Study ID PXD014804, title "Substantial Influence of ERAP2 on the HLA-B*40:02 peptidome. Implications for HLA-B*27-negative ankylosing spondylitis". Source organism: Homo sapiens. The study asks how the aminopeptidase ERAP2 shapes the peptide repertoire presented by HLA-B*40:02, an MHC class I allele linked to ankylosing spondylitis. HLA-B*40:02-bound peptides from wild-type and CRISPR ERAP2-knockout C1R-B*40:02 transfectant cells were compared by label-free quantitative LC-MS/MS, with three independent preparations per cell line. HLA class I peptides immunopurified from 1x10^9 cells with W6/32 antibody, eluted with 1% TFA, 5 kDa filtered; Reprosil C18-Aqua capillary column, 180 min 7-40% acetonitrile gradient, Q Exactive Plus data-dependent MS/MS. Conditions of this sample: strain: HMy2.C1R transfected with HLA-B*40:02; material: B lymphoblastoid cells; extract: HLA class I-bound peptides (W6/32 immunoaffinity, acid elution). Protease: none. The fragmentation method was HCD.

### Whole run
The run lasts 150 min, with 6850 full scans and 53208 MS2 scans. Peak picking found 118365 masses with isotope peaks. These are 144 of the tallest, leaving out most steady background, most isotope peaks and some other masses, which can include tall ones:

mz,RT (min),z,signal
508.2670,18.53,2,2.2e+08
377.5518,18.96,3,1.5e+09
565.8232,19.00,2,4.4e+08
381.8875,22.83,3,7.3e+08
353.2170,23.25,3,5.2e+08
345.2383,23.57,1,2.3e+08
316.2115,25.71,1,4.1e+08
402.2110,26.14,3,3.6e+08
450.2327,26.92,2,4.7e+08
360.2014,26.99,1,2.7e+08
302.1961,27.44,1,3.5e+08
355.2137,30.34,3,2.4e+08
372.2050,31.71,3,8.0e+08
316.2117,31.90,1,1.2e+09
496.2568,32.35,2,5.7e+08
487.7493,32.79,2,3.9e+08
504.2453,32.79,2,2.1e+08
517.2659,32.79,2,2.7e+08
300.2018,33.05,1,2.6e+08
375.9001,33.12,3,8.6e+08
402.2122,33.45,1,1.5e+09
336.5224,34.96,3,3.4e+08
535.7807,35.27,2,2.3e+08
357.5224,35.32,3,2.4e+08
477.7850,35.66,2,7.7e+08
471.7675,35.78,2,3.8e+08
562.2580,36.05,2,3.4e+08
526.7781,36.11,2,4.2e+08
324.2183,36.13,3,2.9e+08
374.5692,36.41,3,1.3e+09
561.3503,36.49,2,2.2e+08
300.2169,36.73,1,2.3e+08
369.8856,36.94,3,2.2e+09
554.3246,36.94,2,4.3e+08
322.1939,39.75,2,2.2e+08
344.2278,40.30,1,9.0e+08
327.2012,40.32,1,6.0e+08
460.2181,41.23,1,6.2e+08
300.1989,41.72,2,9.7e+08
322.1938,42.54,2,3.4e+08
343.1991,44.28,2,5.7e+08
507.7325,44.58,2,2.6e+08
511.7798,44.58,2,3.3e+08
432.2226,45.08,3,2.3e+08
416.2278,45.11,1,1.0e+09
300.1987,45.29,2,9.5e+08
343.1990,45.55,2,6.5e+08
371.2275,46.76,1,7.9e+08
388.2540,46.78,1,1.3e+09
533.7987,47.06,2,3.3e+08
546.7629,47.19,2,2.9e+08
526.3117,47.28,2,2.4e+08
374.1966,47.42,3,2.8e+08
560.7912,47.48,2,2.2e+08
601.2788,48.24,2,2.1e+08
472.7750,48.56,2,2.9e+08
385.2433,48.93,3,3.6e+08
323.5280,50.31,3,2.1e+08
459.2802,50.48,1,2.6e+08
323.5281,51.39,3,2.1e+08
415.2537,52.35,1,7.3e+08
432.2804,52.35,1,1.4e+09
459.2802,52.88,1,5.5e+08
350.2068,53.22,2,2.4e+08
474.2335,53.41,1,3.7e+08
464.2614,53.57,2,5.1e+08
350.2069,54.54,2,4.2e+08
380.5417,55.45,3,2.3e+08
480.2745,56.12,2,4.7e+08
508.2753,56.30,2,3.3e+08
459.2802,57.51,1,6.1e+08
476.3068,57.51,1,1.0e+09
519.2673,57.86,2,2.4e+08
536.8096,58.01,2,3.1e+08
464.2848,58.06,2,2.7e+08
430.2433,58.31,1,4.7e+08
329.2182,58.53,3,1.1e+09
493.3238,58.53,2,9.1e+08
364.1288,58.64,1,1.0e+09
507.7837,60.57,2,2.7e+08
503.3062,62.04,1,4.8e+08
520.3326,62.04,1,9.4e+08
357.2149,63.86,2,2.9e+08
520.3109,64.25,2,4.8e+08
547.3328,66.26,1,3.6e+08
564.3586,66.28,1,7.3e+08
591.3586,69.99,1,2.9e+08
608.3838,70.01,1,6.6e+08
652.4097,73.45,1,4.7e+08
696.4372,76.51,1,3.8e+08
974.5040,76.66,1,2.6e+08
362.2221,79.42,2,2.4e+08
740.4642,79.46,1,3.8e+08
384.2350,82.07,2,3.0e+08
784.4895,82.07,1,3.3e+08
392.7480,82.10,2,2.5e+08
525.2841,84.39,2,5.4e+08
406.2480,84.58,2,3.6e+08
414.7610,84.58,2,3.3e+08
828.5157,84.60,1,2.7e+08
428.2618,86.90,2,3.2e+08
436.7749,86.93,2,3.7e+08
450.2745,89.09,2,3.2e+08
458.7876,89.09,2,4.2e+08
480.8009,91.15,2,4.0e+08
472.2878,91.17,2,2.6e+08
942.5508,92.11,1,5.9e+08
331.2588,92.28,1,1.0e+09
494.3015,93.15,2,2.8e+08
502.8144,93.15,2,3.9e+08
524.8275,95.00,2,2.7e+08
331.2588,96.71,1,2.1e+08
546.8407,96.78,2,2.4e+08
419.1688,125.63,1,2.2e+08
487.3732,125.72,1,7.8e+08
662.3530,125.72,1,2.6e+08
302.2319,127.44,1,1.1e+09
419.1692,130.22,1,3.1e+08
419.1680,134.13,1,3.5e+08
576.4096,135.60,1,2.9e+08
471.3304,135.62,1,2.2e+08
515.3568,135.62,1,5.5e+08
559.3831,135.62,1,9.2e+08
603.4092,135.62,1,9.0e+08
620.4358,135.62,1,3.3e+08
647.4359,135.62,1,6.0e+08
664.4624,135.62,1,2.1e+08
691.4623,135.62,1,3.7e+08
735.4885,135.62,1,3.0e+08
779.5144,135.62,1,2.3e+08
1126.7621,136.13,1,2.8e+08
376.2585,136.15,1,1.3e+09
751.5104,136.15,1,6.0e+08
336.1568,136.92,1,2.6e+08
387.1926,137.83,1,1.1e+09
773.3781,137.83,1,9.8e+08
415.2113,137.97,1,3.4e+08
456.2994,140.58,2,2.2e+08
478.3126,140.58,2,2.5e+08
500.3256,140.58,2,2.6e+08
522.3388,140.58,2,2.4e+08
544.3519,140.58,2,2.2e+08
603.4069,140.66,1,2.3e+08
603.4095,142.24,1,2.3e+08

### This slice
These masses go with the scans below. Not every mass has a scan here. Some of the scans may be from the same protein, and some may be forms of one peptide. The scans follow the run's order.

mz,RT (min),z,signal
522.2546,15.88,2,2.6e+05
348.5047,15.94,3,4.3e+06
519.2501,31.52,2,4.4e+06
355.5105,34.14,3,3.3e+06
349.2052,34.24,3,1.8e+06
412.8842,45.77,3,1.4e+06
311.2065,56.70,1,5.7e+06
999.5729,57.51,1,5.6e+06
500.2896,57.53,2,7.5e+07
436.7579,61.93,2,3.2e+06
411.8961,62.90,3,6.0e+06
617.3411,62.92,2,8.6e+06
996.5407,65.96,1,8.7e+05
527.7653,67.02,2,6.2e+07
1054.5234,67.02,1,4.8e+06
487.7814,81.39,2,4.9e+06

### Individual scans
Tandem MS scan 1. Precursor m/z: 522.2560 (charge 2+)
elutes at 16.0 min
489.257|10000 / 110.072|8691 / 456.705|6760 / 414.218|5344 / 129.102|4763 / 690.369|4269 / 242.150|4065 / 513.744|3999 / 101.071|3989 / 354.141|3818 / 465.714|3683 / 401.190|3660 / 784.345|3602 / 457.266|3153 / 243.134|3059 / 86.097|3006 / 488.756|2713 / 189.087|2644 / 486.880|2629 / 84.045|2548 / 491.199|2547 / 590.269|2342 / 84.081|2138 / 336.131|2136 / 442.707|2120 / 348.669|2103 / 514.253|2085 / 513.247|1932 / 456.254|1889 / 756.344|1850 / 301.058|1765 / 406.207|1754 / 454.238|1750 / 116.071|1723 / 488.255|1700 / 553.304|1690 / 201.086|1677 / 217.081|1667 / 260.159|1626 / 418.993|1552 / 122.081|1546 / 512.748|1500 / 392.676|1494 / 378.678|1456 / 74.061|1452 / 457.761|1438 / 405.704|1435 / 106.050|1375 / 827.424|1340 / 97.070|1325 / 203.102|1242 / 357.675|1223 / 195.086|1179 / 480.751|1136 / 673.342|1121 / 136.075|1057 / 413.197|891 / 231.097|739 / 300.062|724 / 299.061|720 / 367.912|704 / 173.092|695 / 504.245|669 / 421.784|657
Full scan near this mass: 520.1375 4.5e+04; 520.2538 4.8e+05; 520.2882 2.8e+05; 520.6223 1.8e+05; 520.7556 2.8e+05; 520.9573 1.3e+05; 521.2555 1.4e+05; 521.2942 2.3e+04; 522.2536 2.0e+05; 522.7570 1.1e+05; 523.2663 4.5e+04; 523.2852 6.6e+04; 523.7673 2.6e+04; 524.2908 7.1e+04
Rank 1: SEHHVGHQL
Probability: 0.99
Peaks accounted for:
mz,ion
84.045,immonium E-H2O
86.097,immonium L/I
101.071,immonium Q
110.072,immonium H
189.087,a2
195.086,int. GH
217.081,b2
242.150,y2-H2O
243.134,y2-NH3
260.159,y2
336.131,b3-H2O
354.141,b3
392.676,b7^2
405.704,y7-NH3^2
414.218,y7^2
454.238,y4
456.705,b8^2
491.199,b4
513.247,prec-H2O^2
513.744,prec-NH3^2
553.304,y5
590.269,b5
673.342,y6-NH3
690.369,y6
784.345,b7
827.424,y7

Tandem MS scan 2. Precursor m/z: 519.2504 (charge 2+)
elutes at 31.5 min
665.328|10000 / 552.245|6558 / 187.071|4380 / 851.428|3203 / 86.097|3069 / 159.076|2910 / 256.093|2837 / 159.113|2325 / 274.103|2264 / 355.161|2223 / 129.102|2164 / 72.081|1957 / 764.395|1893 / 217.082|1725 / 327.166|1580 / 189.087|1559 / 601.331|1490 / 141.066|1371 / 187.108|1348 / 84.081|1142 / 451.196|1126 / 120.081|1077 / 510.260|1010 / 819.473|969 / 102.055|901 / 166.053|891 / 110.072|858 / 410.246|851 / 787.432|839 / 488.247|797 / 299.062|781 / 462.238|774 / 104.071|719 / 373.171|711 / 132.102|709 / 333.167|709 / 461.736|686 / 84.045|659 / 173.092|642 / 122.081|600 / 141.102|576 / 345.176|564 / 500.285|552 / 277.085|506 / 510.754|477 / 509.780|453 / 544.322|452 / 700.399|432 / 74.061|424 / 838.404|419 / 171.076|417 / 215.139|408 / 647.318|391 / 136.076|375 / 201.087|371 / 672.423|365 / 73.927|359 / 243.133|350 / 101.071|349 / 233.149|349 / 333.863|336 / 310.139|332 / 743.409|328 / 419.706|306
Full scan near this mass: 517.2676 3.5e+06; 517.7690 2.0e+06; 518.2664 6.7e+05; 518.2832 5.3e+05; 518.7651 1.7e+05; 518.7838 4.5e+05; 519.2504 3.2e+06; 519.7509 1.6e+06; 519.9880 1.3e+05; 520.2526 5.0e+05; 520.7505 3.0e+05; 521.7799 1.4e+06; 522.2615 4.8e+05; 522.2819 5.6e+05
Rank 1: GESVITREM(+15.99)
Probability: 0.99
Peaks accounted for:
mz,ion
72.081,immonium V
74.061,immonium T
84.045,immonium E-H2O
86.097,immonium L/I
102.055,immonium E
159.076,a2
159.113,int. SV-CO
166.053,y1
187.071,b2
187.108,int. SV
189.087,int. ES-CO
215.139,int. IT
217.082,int. ES
256.093,b3-H2O
274.103,b3
277.085,y2-H2O
333.167,y5^2
345.176,a4
355.161,b4-H2O
373.171,b4
451.196,y3
488.247,y4-CH4SO
500.285,int. ITRE
552.245,y4
601.331,y5-CH4SO
647.318,y5-H2O
665.328,y5
700.399,y6-CH4SO
743.409,b7
764.395,y6
787.432,y7-CH4SO
851.428,y7

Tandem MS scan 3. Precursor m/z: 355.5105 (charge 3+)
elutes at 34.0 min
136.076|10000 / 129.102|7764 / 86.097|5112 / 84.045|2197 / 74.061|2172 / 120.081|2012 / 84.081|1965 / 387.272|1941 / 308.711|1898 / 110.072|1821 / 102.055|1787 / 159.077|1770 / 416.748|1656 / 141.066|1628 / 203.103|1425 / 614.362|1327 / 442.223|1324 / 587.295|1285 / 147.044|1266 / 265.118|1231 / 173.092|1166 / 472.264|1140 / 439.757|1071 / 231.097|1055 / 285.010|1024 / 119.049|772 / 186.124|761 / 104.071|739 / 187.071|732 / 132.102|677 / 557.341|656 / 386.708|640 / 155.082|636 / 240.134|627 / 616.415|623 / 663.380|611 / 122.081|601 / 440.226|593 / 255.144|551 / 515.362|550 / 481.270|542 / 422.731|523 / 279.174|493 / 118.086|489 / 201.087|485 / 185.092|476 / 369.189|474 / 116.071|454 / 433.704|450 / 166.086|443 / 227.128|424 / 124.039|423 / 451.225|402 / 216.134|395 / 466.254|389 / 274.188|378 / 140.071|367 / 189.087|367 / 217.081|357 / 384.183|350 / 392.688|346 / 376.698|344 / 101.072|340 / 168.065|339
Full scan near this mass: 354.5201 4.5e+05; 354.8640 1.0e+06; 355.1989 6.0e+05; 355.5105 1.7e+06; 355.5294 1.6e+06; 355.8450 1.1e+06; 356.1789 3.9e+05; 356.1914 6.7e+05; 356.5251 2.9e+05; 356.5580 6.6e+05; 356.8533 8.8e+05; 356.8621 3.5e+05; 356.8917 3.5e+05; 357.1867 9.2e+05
Rank 1: YEGKFANHV
Probability: 0.99
Peaks accounted for:
mz,ion
84.045,immonium E-H2O
84.081,immonium K-NH3
102.055,immonium E
110.072,immonium H
118.086,y1
120.081,immonium F
136.076,immonium Y
255.144,y2
265.118,a2
369.189,y3
386.708,y7^2
440.226,y4
442.223,y8-H2O^2
451.225,y8^2
587.295,y5

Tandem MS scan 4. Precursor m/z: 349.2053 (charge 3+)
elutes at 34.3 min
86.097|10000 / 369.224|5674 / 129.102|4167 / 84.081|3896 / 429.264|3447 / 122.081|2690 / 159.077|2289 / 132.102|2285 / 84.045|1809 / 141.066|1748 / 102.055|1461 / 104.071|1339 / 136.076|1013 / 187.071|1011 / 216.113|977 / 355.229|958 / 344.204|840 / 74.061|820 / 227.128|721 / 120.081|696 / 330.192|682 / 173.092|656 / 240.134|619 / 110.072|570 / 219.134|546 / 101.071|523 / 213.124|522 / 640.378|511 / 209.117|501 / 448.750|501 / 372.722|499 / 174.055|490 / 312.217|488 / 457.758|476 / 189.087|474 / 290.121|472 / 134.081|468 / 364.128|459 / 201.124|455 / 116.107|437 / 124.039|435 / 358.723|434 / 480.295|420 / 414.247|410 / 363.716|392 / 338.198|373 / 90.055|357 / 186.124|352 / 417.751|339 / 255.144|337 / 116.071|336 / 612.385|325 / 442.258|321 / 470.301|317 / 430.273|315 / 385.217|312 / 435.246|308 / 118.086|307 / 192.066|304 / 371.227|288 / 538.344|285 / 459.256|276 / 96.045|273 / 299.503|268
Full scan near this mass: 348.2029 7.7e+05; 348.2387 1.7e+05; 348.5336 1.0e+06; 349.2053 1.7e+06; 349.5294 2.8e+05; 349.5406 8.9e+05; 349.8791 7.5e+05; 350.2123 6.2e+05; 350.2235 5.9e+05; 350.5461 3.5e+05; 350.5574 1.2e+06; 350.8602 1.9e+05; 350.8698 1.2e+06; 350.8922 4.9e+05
Rank 1: KGKRDLESL
Probability: 0.80
Peaks accounted for:
mz,ion
84.045,immonium E-H2O
84.081,immonium K-NH3
86.097,immonium L/I
102.055,immonium E
132.102,y1
186.124,b2
201.124,y2-H2O
219.134,y2
385.217,int. RDL
448.750,b8-H2O^2
457.758,b8^2
459.256,y8^2

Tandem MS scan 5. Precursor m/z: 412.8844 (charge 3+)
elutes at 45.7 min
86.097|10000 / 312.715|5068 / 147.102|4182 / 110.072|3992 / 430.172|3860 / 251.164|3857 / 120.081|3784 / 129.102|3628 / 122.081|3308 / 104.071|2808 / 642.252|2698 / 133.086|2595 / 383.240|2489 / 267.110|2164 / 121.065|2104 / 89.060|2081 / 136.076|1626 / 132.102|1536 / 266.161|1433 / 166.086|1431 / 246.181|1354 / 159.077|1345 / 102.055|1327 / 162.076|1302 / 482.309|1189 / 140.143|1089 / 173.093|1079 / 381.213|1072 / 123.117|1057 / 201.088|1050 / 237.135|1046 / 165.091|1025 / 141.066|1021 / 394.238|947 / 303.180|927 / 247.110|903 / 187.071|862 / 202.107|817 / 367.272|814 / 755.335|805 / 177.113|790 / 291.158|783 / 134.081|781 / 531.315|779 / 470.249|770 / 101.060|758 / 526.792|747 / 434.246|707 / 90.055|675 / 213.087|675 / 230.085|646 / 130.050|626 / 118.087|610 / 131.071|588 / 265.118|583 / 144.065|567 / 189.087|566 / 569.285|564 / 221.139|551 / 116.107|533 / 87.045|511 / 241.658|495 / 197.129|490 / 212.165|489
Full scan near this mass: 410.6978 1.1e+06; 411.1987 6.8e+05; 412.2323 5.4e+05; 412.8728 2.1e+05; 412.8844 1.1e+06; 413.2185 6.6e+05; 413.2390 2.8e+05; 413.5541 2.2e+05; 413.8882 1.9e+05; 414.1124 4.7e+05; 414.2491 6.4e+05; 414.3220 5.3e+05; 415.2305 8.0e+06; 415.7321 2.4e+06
Rank 1: HEYPDLVHKV
Probability: 0.99
Peaks accounted for:
mz,ion
86.097,immonium L/I
102.055,immonium E
110.072,immonium H
118.087,y1
136.076,immonium Y
241.658,y4^2
246.181,y2
267.110,b2
383.240,y3
430.172,b3
482.309,y4
642.252,b5
755.335,b6

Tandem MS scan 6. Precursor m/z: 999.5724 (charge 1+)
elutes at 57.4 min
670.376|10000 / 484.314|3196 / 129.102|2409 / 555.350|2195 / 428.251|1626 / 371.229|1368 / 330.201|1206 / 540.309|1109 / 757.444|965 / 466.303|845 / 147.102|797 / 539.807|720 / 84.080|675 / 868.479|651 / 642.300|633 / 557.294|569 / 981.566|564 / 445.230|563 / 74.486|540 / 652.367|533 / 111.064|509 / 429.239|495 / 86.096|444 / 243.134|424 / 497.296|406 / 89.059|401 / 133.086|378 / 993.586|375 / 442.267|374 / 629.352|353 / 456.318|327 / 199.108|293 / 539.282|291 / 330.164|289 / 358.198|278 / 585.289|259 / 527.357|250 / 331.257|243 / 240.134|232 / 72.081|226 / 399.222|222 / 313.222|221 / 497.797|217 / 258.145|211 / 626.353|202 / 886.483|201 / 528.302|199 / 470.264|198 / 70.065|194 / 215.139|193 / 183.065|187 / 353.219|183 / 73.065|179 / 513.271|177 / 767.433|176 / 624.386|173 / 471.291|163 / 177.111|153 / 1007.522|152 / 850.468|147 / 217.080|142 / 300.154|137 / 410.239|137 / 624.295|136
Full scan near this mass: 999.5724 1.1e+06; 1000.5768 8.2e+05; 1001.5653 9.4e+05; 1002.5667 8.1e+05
Rank 1: LEKIADPTL
Probability: 0.99
Peaks accounted for:
mz,ion
70.065,immonium P
84.080,immonium K-NH3
86.096,immonium L/I
199.108,int. PT
215.139,a2
240.134,int. EK-H2O
243.134,b2
258.145,int. EK
300.154,int. IAD
313.222,int. KIA
330.201,y3
371.229,b3
428.251,int. KIAD
442.267,int. EKIA
445.230,y4
456.318,a4
466.303,b4-H2O
484.314,b4
527.357,a5
555.350,b5
629.352,y6
652.367,b6-H2O
670.376,b6
757.444,y7
767.433,b7
850.468,b8-H2O
868.479,b8
886.483,y8
981.566,prec-H2O

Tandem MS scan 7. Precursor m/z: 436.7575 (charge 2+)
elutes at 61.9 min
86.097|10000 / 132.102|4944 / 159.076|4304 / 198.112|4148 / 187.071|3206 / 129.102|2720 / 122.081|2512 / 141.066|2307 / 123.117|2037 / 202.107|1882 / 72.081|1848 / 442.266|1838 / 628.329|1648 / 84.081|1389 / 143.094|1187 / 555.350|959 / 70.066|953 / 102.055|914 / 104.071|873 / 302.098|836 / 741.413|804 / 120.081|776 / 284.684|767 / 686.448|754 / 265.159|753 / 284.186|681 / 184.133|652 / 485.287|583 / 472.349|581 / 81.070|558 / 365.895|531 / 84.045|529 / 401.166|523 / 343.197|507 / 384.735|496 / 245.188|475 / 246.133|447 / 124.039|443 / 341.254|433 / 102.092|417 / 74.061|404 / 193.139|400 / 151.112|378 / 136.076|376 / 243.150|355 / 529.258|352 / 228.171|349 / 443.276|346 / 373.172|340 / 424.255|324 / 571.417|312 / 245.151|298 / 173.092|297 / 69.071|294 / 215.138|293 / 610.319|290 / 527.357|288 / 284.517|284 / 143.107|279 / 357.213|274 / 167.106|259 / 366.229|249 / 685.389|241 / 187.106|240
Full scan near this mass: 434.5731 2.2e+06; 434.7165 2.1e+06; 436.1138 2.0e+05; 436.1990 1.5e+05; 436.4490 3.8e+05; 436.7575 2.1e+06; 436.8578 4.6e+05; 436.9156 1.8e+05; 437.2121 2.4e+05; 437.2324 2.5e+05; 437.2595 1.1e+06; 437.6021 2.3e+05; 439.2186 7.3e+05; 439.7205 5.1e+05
Rank 1: GEDVKVIL
Probability: 0.99
Peaks accounted for:
mz,ion
72.081,immonium V
84.045,immonium E-H2O
84.081,immonium K-NH3
86.097,immonium L/I
102.055,immonium E
132.102,y1
159.076,a2
187.071,b2
228.171,int. VK
245.188,y2
302.098,b3
341.254,int. KVI
343.197,int. DVK
373.172,a4
401.166,b4
442.266,int. DVKV
472.349,y4
529.258,b5
571.417,y5
610.319,b6-H2O
628.329,b6
686.448,y6
741.413,b7

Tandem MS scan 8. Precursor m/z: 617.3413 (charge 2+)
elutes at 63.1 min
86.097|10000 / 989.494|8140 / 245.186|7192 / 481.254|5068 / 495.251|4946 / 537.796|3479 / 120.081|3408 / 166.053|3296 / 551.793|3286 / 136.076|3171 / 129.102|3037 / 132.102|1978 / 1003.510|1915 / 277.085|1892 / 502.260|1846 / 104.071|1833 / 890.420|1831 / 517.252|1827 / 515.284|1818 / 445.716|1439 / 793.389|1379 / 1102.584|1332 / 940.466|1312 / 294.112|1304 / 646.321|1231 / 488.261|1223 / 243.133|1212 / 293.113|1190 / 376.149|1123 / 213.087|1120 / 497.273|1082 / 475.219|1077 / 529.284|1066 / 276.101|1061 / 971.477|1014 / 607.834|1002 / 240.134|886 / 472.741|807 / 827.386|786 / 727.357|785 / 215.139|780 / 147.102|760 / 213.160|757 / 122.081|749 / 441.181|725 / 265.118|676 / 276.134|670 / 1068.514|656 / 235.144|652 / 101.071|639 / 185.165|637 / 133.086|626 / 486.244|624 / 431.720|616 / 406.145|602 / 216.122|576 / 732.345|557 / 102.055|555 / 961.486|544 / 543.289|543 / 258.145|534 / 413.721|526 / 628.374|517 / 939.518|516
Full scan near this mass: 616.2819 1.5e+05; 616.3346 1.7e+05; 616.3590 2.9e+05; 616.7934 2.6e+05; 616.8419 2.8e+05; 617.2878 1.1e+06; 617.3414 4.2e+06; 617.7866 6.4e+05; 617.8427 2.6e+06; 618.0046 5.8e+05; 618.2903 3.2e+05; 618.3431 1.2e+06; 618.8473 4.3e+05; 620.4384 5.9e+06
Rank 1: KEKEPDYVLL
Probability: 0.99
Peaks accounted for:
mz,ion
86.097,immonium L/I
102.055,immonium E
132.102,y1
136.076,immonium Y
185.165,int. VL-CO
213.087,int. PD
213.160,int. VL
240.134,b2-H2O
245.186,y2
258.145,b2
376.149,int. PDY
445.716,b7^2
475.219,int. PDYV
486.244,b8-H2O^2
495.251,b8^2
497.273,b4-H2O
515.284,b4
551.793,b9^2
727.357,b6
890.420,b7
971.477,b8-H2O
989.494,b8
1102.584,b9

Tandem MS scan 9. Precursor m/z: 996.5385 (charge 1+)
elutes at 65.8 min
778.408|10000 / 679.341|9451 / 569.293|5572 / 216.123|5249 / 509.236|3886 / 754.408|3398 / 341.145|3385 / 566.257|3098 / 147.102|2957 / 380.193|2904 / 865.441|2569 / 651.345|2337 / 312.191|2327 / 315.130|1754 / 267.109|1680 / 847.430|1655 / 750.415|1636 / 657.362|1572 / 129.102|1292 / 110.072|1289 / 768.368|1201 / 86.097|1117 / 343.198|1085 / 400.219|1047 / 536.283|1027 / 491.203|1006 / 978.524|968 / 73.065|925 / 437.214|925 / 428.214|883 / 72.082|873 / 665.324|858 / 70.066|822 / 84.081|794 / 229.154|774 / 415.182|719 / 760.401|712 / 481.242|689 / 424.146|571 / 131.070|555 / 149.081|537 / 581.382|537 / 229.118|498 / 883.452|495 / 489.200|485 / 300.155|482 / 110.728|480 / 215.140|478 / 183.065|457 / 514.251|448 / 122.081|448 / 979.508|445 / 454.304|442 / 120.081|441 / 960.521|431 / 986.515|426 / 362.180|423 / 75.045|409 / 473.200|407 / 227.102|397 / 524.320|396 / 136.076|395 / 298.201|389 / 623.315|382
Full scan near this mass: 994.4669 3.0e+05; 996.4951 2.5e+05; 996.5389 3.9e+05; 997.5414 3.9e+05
Rank 1: LEHEGLVSL
Probability: 0.99
Peaks accounted for:
mz,ion
72.082,immonium V
86.097,immonium L/I
110.072,immonium H
215.140,a2
267.109,int. EH
300.155,int. EGL
380.193,b3
437.214,int. HEGL
481.242,a4
509.236,b4
566.257,b5
651.345,a6
679.341,b6
750.415,a7
754.408,y7
760.401,b7-H2O
778.408,b7
847.430,b8-H2O
865.441,b8
883.452,y8
978.524,prec-H2O
979.508,prec-NH3
Probably mixed in: AENIPENPL (1+, m/z 996.50): y2 229.154, b3 315.130, y3 343.198, b4 428.214, y5 569.293

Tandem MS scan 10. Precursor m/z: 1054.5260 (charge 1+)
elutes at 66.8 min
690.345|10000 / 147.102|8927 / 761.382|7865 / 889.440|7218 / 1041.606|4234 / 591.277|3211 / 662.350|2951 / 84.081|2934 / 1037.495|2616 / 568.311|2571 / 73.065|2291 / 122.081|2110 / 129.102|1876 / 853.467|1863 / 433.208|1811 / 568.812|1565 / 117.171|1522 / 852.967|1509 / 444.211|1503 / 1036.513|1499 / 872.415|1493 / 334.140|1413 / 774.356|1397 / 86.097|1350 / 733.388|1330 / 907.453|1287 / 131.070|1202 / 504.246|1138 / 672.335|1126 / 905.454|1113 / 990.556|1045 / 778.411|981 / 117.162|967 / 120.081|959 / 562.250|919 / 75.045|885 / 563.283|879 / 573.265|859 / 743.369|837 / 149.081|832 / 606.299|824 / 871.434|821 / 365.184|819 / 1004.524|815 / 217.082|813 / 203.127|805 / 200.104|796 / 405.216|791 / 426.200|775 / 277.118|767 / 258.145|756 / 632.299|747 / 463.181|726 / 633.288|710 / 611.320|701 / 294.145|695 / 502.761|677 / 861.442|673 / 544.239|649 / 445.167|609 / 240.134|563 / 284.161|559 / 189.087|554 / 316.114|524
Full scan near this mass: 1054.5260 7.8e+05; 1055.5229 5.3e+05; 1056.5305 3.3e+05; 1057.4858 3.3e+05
Rank 1: KEGEFVAQF
Probability: 0.99
Peaks accounted for:
mz,ion
84.081,immonium K-NH3
120.081,immonium F
200.104,int. AQ
258.145,b2
277.118,int. EF
294.145,y2
316.114,int. EGE
334.140,int. GEF
365.184,y3
426.200,b4-H2O
433.208,int. GEFV
444.211,b4
463.181,int. EGEF
563.283,a5
573.265,b5-H2O
591.277,b5
611.320,y5
662.350,a6
672.335,b6-H2O
690.345,b6
733.388,a7
743.369,b7-H2O
761.382,b7
861.442,a8
871.434,b8-H2O
872.415,b8-NH3
889.440,b8
1036.513,prec-H2O
1037.495,prec-NH3

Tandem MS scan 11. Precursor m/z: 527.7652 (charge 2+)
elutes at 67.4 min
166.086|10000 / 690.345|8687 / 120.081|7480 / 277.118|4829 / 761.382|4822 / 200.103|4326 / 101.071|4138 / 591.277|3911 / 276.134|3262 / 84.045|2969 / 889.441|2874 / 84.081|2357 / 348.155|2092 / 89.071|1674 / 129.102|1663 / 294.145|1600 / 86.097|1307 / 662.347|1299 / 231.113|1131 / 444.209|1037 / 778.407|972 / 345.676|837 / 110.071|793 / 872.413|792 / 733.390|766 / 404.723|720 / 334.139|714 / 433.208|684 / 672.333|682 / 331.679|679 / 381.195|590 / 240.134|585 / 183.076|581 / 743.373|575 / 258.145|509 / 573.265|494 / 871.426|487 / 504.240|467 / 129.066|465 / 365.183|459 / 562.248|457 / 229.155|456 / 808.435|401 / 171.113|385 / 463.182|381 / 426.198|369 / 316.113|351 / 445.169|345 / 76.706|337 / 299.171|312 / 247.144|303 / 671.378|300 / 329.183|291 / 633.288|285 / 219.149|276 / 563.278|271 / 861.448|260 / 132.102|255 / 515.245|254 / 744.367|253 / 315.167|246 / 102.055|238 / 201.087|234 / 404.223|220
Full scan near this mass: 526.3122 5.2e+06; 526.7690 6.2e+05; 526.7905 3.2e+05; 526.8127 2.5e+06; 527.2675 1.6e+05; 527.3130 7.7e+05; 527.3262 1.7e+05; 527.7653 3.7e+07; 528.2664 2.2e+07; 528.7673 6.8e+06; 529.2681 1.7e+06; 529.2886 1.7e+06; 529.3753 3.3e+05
The same neutral mass as scan 10, at another charge. Recurring here: that scan's b2, b4, b5, b6, b7, b8, y2 and y3.
Rank 1: KEGEFVAQF
Probability: 0.99
Peaks accounted for:
mz,ion
84.045,immonium E-H2O
84.081,immonium K-NH3
101.071,immonium Q
102.055,immonium E
120.081,immonium F
166.086,y1
171.113,int. VA
200.103,int. AQ
219.149,int. FV-CO
240.134,b2-H2O
247.144,int. FV
258.145,b2
276.134,y2-H2O
277.118,y2-NH3
294.145,y2
299.171,int. VAQ
315.167,b3
316.113,int. EGE
334.139,int. GEF
345.676,b6^2
348.155,y3-NH3
365.183,y3
381.195,b7^2
426.198,b4-H2O
433.208,int. GEFV
444.209,b4
463.182,int. EGEF
563.278,a5
573.265,b5-H2O
591.277,b5
662.347,a6
672.333,b6-H2O
690.345,b6
733.390,a7
743.373,b7-H2O
761.382,b7
861.448,a8
871.426,b8-H2O
872.413,b8-NH3
889.441,b8

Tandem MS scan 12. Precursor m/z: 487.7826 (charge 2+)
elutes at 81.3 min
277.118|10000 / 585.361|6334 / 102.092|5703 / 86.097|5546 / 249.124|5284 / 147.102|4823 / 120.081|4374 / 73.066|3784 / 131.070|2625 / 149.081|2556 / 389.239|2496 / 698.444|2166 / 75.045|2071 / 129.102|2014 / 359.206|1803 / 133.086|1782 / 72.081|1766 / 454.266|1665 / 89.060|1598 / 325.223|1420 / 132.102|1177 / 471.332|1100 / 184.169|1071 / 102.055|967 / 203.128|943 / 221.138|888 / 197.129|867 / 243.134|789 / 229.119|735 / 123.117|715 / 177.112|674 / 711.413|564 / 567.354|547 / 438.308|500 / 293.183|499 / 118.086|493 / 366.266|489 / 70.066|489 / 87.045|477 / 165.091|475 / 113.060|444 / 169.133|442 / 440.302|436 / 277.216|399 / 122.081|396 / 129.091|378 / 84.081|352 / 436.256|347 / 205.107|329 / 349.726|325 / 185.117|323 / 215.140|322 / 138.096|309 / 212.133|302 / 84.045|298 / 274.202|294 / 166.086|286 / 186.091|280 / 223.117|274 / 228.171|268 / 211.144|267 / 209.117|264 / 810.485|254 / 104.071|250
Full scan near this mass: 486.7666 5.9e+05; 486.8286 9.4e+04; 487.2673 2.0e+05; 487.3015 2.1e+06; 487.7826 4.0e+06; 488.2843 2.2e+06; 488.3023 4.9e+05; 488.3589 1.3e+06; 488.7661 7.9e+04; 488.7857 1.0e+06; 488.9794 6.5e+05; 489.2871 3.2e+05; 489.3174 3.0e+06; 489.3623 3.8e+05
Rank 1: FEIPVKEL
Probability: 0.95
Peaks accounted for:
mz,ion
70.066,immonium P
72.081,immonium V
84.045,immonium E-H2O
84.081,immonium K-NH3
86.097,immonium L/I
102.055,immonium E
120.081,immonium F
132.102,y1
169.133,int. PV-CO
197.129,int. PV
211.144,int. IP
228.171,int. VK
243.134,y2-H2O
249.124,a2
277.118,b2
293.183,y5^2
325.223,int. PVK
349.726,y6^2
389.239,y3
438.308,int. IPVK
454.266,int. PVKE
567.354,y5-H2O
585.361,y5
698.444,y6

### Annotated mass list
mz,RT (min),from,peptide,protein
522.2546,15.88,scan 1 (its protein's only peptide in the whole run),SEHHVGHQL,ARB2BP (rests on one peptide)
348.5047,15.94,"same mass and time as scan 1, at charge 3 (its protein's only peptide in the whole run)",SEHHVGHQL,ARB2BP (rests on one peptide)
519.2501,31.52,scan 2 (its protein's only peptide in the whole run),GESVITREM(+15.99),KPNA6 (rests on one peptide)
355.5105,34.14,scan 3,YEGKFANHV,GSDME
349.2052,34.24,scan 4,KGKRDLESL (uncertain),-
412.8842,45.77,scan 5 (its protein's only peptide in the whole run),HEYPDLVHKV,ABHD8 (rests on one peptide)
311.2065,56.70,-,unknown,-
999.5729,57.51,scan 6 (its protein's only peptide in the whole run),LEKIADPTL,PDXDC1 (or a close relative) (rests on one peptide)
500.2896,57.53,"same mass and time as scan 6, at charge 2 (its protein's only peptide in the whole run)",LEKIADPTL,PDXDC1 (or a close relative) (rests on one peptide)
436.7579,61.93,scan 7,GEDVKVIL,LMNB1
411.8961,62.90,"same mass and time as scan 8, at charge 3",KEKEPDYVLL,STAU2
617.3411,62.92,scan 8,KEKEPDYVLL,STAU2
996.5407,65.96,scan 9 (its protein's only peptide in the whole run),LEHEGLVSL,PARP10 (rests on one peptide)
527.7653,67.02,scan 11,KEGEFVAQF,PA2G4
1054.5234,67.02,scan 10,KEGEFVAQF,PA2G4
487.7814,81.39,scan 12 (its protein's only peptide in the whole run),FEIPVKEL,GPCPD1 (rests on one peptide)